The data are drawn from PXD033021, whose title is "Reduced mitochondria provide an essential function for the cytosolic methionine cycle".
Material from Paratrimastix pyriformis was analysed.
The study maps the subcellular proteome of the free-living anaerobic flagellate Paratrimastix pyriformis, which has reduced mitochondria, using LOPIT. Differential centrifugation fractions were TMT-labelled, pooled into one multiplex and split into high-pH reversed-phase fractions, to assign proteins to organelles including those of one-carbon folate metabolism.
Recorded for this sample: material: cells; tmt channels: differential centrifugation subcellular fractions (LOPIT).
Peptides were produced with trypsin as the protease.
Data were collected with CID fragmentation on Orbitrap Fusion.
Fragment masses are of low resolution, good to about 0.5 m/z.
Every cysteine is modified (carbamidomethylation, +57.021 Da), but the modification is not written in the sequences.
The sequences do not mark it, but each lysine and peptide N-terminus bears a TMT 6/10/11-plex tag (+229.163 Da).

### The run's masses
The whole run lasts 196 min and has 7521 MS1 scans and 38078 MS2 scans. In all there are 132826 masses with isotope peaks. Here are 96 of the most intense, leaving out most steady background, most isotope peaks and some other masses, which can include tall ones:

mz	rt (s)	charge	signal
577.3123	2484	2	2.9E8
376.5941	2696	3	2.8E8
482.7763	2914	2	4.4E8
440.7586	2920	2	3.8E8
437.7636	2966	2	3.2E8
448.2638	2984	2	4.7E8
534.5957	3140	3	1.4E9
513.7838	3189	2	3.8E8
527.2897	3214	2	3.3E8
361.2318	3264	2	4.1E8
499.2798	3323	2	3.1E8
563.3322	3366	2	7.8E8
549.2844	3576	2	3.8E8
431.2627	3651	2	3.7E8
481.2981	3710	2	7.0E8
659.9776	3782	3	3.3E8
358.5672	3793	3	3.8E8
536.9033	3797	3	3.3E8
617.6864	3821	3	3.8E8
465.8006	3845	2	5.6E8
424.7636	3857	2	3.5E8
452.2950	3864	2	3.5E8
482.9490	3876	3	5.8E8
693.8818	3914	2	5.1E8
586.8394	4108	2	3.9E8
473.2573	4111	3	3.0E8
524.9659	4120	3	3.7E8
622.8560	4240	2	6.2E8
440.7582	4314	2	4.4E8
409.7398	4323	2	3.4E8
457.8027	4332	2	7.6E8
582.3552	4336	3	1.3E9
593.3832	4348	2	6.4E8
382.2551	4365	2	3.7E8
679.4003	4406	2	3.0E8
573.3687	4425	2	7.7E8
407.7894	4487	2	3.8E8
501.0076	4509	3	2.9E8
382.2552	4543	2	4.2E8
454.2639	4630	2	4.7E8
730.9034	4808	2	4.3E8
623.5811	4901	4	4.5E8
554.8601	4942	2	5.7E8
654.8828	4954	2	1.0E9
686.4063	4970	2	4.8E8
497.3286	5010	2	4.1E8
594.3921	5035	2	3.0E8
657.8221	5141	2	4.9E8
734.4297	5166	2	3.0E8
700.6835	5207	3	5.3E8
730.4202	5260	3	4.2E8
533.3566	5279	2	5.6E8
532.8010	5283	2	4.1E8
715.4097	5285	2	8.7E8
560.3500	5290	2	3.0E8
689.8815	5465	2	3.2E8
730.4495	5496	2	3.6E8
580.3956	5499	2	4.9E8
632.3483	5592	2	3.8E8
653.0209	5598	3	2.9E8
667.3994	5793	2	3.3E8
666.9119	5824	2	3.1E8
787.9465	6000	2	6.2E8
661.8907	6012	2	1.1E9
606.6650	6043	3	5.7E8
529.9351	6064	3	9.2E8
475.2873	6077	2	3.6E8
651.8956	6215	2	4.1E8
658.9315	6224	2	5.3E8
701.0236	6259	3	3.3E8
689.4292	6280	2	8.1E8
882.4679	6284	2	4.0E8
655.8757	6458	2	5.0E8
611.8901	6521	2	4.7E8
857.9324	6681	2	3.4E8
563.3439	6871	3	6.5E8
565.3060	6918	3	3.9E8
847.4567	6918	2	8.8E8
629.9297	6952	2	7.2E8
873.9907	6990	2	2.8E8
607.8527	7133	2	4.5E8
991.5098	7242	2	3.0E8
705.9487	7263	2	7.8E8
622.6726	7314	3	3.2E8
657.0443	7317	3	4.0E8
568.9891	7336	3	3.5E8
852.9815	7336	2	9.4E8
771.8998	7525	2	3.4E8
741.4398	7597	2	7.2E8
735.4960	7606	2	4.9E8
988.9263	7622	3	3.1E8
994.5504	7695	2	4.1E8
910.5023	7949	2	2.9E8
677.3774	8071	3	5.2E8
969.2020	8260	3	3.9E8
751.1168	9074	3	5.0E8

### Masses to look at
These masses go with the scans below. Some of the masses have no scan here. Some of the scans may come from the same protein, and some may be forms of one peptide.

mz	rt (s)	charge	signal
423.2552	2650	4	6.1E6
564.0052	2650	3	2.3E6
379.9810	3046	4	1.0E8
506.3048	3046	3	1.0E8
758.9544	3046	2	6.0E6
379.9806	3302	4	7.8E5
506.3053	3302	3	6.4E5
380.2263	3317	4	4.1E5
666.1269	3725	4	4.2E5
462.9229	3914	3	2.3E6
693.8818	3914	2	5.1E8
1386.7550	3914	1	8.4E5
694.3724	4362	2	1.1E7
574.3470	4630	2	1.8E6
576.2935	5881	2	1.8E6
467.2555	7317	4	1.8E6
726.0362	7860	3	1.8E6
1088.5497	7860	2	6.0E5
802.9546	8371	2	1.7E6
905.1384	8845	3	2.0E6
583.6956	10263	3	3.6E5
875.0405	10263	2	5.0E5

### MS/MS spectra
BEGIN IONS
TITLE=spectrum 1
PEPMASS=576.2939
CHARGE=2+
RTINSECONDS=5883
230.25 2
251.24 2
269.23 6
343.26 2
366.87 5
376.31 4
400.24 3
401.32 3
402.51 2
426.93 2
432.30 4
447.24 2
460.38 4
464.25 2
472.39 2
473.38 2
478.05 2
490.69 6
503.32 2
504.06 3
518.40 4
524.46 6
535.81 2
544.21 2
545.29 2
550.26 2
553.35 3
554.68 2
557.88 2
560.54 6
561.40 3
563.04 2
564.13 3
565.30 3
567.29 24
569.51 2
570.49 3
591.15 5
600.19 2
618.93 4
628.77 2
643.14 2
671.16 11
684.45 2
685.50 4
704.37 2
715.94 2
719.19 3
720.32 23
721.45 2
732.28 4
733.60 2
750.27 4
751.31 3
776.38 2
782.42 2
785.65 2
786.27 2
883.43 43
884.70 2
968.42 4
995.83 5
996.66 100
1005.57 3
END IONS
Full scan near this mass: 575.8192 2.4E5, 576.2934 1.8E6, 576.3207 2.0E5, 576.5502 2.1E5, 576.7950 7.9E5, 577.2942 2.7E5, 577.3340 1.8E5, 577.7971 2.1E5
Best match: VMMEYIH
Assignment confidence: high, 95%
Not ruled out: -
Interpreted peaks: [(269.23, "y2"), (460.38, "b2"), (720.32, "b4"), (883.43, "b5"), (996.66, "b6"), (567.29, "precursor-H2O 2+"), (721.45, "b4 iso1")]

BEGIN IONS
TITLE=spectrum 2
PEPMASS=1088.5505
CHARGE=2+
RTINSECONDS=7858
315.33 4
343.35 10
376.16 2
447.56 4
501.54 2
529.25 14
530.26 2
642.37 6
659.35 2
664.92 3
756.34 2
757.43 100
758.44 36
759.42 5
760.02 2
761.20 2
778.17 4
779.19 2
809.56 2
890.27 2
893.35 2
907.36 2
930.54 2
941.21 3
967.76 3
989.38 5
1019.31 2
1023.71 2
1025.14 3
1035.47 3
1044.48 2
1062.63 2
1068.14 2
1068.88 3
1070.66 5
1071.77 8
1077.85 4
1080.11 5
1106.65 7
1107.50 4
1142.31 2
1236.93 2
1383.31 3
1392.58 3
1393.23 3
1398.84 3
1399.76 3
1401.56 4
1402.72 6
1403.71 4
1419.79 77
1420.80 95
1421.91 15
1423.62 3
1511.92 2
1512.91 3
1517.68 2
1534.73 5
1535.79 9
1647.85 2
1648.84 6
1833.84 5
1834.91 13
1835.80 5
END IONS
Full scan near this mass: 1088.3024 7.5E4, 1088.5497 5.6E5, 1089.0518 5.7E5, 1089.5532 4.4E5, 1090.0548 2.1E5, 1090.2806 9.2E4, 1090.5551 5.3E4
Best match: IWLDPSEAQEISMANSR
Assignment confidence: very high, 99%
Not ruled out: -
Interpreted peaks: [(376.16, "y3"), (907.36, "y8"), (1035.47, "y9"), (1106.65, "y10"), (1419.79, "y13"), (1534.73, "y14"), (1647.85, "y15"), (1833.84, "y16"), (343.35, "b1"), (529.25, "b2"), (642.37, "b3"), (757.43, "b4"), (1070.66, "b7"), (1398.84, "b10"), (1511.92, "b11"), (1401.56, "y13-H2O"), (1402.72, "y13-NH3"), (1517.68, "y14-NH3"), (315.33, "a1"), (501.54, "a2"), (530.26, "b2 iso1"), (758.44, "b4 iso1"), (1107.50, "y10 iso1"), (1399.76, "b10 iso1"), (1403.71, "y13-NH3 iso1")]

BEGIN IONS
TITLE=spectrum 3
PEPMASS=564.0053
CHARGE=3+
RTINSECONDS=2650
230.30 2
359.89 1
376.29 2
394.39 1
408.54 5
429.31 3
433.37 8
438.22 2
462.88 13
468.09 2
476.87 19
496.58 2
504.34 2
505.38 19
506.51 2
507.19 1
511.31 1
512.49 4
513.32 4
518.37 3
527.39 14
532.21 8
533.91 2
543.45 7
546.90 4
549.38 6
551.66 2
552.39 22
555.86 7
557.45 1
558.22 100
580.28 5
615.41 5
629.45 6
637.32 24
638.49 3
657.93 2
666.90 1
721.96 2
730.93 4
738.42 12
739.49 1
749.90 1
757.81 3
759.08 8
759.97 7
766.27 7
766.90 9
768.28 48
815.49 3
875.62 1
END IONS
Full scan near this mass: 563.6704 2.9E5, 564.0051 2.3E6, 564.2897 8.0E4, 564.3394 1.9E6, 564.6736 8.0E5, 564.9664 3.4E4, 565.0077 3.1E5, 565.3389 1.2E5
Best match: KGGNHTGFGK
Assignment confidence: very high, 99%
Not ruled out: -
Interpreted peaks: [(433.37, "y2"), (580.28, "y3"), (637.32, "y4"), (738.42, "y5"), (552.39, "y9 2+"), (815.49, "b4"), (476.87, "b5 2+"), (527.39, "b6 2+"), (555.86, "b7 2+"), (629.45, "b8 2+"), (558.22, "precursor-H2O 3+"), (638.49, "y4 iso1"), (739.49, "y5 iso1")]

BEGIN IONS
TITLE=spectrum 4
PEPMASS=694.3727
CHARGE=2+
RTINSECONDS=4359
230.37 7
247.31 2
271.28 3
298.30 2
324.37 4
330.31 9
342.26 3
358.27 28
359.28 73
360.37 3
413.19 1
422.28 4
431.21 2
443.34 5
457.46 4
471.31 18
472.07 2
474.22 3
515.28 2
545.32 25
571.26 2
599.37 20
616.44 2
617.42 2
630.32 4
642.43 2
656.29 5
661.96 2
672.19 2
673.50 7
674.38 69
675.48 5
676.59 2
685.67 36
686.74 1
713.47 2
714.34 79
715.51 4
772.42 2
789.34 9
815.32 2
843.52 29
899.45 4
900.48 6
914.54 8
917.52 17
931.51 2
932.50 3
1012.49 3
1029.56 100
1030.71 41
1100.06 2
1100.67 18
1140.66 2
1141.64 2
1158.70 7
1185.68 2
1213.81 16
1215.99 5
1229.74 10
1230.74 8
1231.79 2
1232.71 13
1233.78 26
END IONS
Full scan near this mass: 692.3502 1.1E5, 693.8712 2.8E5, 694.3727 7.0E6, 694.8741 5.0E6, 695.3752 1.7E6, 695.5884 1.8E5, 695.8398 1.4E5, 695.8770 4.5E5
Best match: QIQDQ(+0.98)ADALR
Assignment confidence: very high, 99%
Not ruled out: -
Interpreted peaks: [(359.28, "y3"), (474.22, "y4"), (545.32, "y5"), (674.38, "y6"), (789.34, "y7"), (917.52, "y8"), (358.27, "b1"), (471.31, "b2"), (599.37, "b3"), (714.34, "b4"), (843.52, "b5"), (914.54, "b6"), (1029.56, "b7"), (1100.67, "b8"), (1213.81, "b9"), (271.28, "y2-NH3"), (342.26, "y3-NH3"), (656.29, "y6-H2O"), (899.45, "y8-H2O"), (900.48, "y8-NH3"), (330.31, "a1"), (443.34, "a2"), (1185.68, "a9"), (685.67, "precursor-H2O 2+"), (360.37, "y3 iso1"), (675.48, "y6 iso1"), (715.51, "b4 iso1"), (1030.71, "b7 iso1")]

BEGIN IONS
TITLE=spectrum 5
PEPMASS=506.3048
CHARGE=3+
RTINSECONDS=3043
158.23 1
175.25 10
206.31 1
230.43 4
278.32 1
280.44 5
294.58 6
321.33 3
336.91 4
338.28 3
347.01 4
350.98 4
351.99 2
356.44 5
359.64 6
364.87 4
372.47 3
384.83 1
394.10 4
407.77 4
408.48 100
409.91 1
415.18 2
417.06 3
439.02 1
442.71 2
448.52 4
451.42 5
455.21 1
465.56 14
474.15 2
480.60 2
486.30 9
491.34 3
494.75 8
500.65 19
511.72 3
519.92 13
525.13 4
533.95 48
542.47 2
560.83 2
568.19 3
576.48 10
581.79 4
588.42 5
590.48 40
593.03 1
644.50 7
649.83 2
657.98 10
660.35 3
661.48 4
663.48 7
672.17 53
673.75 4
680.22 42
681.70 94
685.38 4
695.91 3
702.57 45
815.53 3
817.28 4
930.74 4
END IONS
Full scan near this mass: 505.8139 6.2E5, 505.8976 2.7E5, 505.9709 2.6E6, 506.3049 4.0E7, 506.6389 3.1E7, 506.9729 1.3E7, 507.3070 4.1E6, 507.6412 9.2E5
Best match: KLDNHLYR
Assignment confidence: very high, 99%
Not ruled out: -
Interpreted peaks: [(175.25, "y1"), (338.28, "y2"), (451.42, "y3"), (588.42, "y4"), (702.57, "y5"), (930.74, "y7"), (815.53, "b3"), (408.48, "b3 2+"), (465.56, "b4 2+"), (533.95, "b5 2+"), (590.48, "b6 2+"), (672.17, "b7 2+"), (500.65, "precursor-H2O 3+")]

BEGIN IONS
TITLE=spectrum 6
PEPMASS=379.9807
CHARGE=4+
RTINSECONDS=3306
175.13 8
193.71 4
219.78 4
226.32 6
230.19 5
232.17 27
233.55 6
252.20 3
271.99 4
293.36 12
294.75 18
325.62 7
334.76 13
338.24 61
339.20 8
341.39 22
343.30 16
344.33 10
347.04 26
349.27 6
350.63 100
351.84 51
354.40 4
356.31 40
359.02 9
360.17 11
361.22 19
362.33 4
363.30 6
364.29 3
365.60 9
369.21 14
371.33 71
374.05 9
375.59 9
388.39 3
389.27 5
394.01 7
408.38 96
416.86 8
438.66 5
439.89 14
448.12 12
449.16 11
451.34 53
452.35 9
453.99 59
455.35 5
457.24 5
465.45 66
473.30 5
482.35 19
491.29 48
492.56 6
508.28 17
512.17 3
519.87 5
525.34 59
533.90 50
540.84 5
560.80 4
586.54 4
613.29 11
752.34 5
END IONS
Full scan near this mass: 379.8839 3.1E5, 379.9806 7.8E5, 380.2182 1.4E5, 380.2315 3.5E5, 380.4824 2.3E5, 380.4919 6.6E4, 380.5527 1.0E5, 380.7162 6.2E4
Same neutral mass as scan 5, in a different charge state, but 4 min later. Shared peaks include that scan's b3 2+, b4 2+, b5 2+, y1, y2 and y3.
Best match: KLDNHLYR
Assignment confidence: very high, 98%
Not ruled out: -
Interpreted peaks: [(175.13, "y1"), (338.24, "y2"), (451.34, "y3"), (408.38, "b3 2+"), (465.45, "b4 2+"), (533.90, "b5 2+"), (356.31, "b5 3+"), (375.59, "precursor-H2O 4+"), (452.35, "y3 iso1")]

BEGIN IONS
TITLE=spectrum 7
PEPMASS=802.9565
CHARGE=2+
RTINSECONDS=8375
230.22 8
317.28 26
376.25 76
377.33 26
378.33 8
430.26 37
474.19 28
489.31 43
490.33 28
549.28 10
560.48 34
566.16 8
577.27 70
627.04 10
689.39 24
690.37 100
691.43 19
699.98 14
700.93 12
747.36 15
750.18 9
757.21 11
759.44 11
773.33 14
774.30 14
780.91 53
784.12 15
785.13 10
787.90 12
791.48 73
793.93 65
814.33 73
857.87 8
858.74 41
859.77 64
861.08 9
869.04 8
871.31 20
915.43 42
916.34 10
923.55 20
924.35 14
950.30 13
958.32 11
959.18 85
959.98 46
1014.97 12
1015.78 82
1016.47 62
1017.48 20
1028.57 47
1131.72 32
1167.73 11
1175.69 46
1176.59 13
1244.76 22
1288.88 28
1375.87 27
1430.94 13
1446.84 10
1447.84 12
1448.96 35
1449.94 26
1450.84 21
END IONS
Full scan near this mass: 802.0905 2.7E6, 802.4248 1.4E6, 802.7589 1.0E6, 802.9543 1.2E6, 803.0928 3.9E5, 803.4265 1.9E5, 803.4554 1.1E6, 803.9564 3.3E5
Best match: SLFLTPNELWR
Assignment confidence: very high, 99%
Not ruled out: -
Interpreted peaks: [(474.19, "y3"), (814.33, "y6"), (915.43, "y7"), (1028.57, "y8"), (1175.69, "y9"), (1288.88, "y10"), (317.28, "b1"), (430.26, "b2"), (577.27, "b3"), (690.37, "b4"), (791.48, "b5"), (1131.72, "b8"), (1244.76, "b9"), (1430.94, "b10"), (773.33, "b5-H2O"), (549.28, "a3"), (793.93, "precursor-H2O 2+"), (691.43, "b4 iso1"), (916.34, "y7 iso1"), (1176.59, "y9 iso1")]

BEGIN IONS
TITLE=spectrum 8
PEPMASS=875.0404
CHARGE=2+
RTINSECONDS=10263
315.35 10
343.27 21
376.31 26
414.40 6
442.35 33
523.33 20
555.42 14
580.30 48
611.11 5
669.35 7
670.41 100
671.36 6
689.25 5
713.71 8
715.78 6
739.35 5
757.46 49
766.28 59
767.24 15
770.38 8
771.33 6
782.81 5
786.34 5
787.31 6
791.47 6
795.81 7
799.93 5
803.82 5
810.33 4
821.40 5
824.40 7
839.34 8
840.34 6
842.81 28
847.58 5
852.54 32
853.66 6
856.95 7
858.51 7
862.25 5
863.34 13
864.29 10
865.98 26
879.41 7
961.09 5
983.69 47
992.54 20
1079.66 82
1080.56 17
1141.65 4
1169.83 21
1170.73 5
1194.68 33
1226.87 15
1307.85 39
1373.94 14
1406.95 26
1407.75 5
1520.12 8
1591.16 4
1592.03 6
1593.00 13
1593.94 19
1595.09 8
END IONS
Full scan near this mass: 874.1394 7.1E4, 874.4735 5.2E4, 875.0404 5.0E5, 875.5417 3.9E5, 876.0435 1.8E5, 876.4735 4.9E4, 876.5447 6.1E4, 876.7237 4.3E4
Best match: LVIDSIIWGFK
Assignment confidence: very high, 99%
Not ruled out: -
Interpreted peaks: [(376.31, "y1"), (523.33, "y2"), (580.30, "y3"), (766.28, "y4"), (879.41, "y5"), (992.54, "y6"), (1079.66, "y7"), (1194.68, "y8"), (1307.85, "y9"), (1406.95, "y10"), (343.27, "b1"), (442.35, "b2"), (555.42, "b3"), (670.41, "b4"), (757.46, "b5"), (983.69, "b7"), (1169.83, "b8"), (1226.87, "b9"), (1373.94, "b10"), (739.35, "b5-H2O"), (852.54, "b6-H2O"), (315.35, "a1"), (414.40, "a2"), (1141.65, "a8"), (865.98, "precursor-H2O 2+"), (671.36, "b4 iso1"), (767.24, "y4 iso1"), (853.66, "b6-H2O iso1"), (1080.56, "y7 iso1"), (1170.73, "b8 iso1"), (1407.75, "y10 iso1")]

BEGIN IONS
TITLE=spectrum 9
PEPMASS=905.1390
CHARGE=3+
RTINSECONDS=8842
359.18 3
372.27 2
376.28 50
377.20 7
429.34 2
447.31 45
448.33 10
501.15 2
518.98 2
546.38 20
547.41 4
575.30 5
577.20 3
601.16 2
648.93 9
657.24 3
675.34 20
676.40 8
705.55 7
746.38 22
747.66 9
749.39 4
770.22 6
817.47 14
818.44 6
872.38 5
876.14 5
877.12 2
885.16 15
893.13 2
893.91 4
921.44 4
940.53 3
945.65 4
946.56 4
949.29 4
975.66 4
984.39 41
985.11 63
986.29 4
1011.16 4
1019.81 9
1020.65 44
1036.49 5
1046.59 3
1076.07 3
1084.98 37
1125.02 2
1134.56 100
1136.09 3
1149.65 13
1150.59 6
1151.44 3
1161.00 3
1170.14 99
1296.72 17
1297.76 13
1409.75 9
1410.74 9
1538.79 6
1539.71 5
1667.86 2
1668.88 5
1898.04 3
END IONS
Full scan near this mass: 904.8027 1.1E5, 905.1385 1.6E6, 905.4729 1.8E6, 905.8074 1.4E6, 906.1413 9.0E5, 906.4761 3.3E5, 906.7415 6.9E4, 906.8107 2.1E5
Best match: EFAGDTADLFLEETQAAEVAK
Assignment confidence: very high, 99%
Not ruled out: -
Interpreted peaks: [(376.28, "y1"), (447.31, "y2"), (546.38, "y3"), (675.34, "y4"), (746.38, "y5"), (817.47, "y6"), (945.65, "y7"), (1046.59, "y8"), (359.18, "b1"), (577.20, "b3"), (749.39, "b5"), (921.44, "b7"), (1036.49, "b8"), (1149.65, "b9"), (1296.72, "b10"), (648.93, "b10 2+"), (1409.75, "b11"), (705.55, "b11 2+"), (1538.79, "b12"), (1667.86, "b13"), (885.16, "b14 2+"), (984.39, "b16 2+"), (1019.81, "b17 2+"), (1084.98, "b18 2+"), (429.34, "y2-H2O"), (975.66, "b16-H2O 2+"), (1011.16, "b17-H2O 2+"), (1125.02, "b19-H2O 2+"), (377.20, "y1 iso1"), (448.33, "y2 iso1"), (547.41, "y3 iso1"), (676.40, "y4 iso1"), (818.44, "y6 iso1"), (1150.59, "b9 iso1"), (1297.76, "b10 iso1"), (1410.74, "b11 iso1"), (1539.71, "b12 iso1")]

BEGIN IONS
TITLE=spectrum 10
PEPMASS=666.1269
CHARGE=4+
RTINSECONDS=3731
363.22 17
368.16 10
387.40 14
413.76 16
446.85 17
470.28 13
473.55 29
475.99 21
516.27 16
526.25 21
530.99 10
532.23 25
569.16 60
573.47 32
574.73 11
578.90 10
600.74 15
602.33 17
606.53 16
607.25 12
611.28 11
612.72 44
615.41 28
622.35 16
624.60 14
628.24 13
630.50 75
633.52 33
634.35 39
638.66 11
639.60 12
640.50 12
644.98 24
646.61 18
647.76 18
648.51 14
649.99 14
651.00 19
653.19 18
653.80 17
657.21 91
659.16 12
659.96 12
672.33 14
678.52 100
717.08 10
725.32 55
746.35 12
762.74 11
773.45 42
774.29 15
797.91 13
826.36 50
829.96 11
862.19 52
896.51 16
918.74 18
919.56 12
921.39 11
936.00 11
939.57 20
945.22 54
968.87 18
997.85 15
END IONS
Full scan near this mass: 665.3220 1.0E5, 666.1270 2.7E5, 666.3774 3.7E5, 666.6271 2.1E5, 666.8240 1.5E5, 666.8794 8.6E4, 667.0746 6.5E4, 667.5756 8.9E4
Best match: SAGAVGTPQKPAAQLTGPASHTR
Assignment confidence: very high, 99%
Not ruled out: -
Interpreted peaks: [(725.32, "y7"), (826.36, "y8"), (939.57, "y9"), (653.80, "y13 2+"), (896.51, "y15 2+"), (945.22, "y16 2+"), (630.50, "y16 3+"), (516.27, "b4"), (615.41, "b5"), (672.33, "b6"), (773.45, "b7"), (678.52, "b10 2+"), (762.74, "b12 2+"), (797.91, "b13 2+"), (862.19, "b14 2+"), (918.74, "b15 2+"), (997.85, "b17 2+"), (774.29, "b7 iso1")]

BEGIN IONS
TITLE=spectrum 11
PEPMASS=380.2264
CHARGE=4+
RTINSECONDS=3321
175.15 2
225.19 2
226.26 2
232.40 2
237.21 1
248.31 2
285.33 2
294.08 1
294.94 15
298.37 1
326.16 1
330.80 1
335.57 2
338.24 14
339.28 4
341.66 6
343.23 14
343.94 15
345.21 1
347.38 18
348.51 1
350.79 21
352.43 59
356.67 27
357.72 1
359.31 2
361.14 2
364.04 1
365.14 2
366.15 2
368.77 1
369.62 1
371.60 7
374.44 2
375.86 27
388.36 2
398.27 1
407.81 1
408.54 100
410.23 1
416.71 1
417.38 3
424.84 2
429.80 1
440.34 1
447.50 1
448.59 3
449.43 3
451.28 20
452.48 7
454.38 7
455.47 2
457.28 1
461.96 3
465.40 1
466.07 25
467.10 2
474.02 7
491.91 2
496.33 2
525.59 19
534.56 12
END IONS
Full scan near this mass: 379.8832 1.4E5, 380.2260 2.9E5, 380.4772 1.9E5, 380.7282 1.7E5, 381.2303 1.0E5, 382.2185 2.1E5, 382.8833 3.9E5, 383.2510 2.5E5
Relative to scan 6, the neutral mass is about 0.98 Da heavier. Recurring here: scan 6's b3 2+, b5 3+, y1, y2 and y3.
Best match: KLDN(+0.98)HLYR
Assignment confidence: high, 85%
Not ruled out: -
Interpreted peaks: [(175.15, "y1"), (338.24, "y2"), (451.28, "y3"), (294.94, "y4 2+"), (352.43, "y5 2+"), (408.54, "b3 2+"), (534.56, "b5 2+"), (356.67, "b5 3+"), (525.59, "b5-H2O 2+"), (350.79, "b2 2+ or b5-H2O 3+"), (466.07, "b4 2+ or y7 2+"), (375.86, "precursor-H2O 4+")]

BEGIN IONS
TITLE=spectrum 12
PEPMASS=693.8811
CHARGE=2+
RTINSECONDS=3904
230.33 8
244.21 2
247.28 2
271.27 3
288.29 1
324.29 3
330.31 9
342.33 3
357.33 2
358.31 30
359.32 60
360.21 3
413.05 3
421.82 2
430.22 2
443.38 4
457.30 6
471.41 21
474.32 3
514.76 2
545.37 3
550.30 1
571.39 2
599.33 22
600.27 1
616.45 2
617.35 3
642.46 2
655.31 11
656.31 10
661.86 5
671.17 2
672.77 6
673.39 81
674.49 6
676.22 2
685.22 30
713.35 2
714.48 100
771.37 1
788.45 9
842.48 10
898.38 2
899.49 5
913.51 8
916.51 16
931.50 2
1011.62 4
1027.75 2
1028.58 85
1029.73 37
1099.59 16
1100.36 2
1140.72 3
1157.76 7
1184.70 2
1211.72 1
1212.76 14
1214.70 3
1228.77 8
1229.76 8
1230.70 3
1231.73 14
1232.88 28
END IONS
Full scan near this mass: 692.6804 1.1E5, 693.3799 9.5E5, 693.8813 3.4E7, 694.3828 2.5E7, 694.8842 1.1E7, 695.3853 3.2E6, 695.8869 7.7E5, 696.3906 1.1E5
Against scan 4, this peptide measures about 0.98 Da lighter. Recurring here: scan 4's b1, b2, b3, b4, y3, y4 and y5.
Best match: QIQDQADALR
Assignment confidence: very high, 99%
Not ruled out: -
Interpreted peaks: [(288.29, "y2"), (359.32, "y3"), (474.32, "y4"), (545.37, "y5"), (673.39, "y6"), (788.45, "y7"), (916.51, "y8"), (358.31, "b1"), (471.41, "b2"), (599.33, "b3"), (714.48, "b4"), (842.48, "b5"), (913.51, "b6"), (1028.58, "b7"), (1099.59, "b8"), (1212.76, "b9"), (271.27, "y2-NH3"), (342.33, "y3-NH3"), (457.30, "y4-NH3"), (655.31, "y6-H2O"), (899.49, "y8-NH3"), (330.31, "a1"), (443.38, "a2"), (571.39, "a3"), (685.22, "precursor-H2O 2+"), (360.21, "y3 iso1"), (600.27, "b3 iso1"), (674.49, "y6 iso1")]

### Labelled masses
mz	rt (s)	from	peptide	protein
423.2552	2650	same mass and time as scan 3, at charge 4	KGGNHTGFGK	Ribosomal protein L19 (A0ABQ8U7J0)
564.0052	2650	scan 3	KGGNHTGFGK	Ribosomal protein L19 (A0ABQ8U7J0)
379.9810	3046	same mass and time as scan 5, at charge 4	KLDNHLYR	Ribosomal protein L19 (A0ABQ8U7J0)
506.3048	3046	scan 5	KLDNHLYR	Ribosomal protein L19 (A0ABQ8U7J0)
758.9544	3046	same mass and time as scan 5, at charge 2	KLDNHLYR	Ribosomal protein L19 (A0ABQ8U7J0)
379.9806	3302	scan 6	KLDNHLYR	Ribosomal protein L19 (A0ABQ8U7J0)
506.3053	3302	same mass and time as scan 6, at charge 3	KLDNHLYR	Ribosomal protein L19 (A0ABQ8U7J0)
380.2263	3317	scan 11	KLDN(+0.98)HLYR	Ribosomal protein L19 (A0ABQ8U7J0)
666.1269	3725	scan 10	SAGAVGTPQKPAAQLTGPASHTR	Ribosomal protein L19 (A0ABQ8U7J0)
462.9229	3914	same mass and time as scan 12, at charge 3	QIQDQADALR	Ribosomal protein L19 (A0ABQ8U7J0)
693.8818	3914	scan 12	QIQDQADALR	Ribosomal protein L19 (A0ABQ8U7J0)
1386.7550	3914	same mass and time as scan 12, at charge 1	QIQDQADALR	Ribosomal protein L19 (A0ABQ8U7J0)
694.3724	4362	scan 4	QIQDQ(+0.98)ADALR	Ribosomal protein L19 (A0ABQ8U7J0)
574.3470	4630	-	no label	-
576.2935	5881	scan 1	VMMEYIH	Ribosomal protein L19 (A0ABQ8U7J0)
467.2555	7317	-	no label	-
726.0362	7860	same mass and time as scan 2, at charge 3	IWLDPSEAQEISMANSR	Ribosomal protein L19 (A0ABQ8U7J0)
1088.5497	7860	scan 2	IWLDPSEAQEISMANSR	Ribosomal protein L19 (A0ABQ8U7J0)
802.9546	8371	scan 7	SLFLTPNELWR	Ribosomal protein L19 (A0ABQ8U7J0)
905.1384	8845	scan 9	EFAGDTADLFLEETQAAEVAK	Ribosomal protein L19 (A0ABQ8U7J0)
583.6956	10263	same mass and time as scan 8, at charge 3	LVIDSIIWGFK	Ribosomal protein L19 (A0ABQ8U7J0)
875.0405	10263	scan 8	LVIDSIIWGFK	Ribosomal protein L19 (A0ABQ8U7J0)

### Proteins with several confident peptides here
- Scans 1, 2, 3, 4, 5, 6, 7, 8, 9, 10, 11 and 12: 9 peptides of Ribosomal protein L19 (PAPYR_10548, A0ABQ8U7J0). These scans cover residues 639-649, 849-859, 1002-1022, 1802-1824, 2237-2253, 2286-2295, 2329-2336, 2352-2358 and 2369-2378 of its 2408 residues.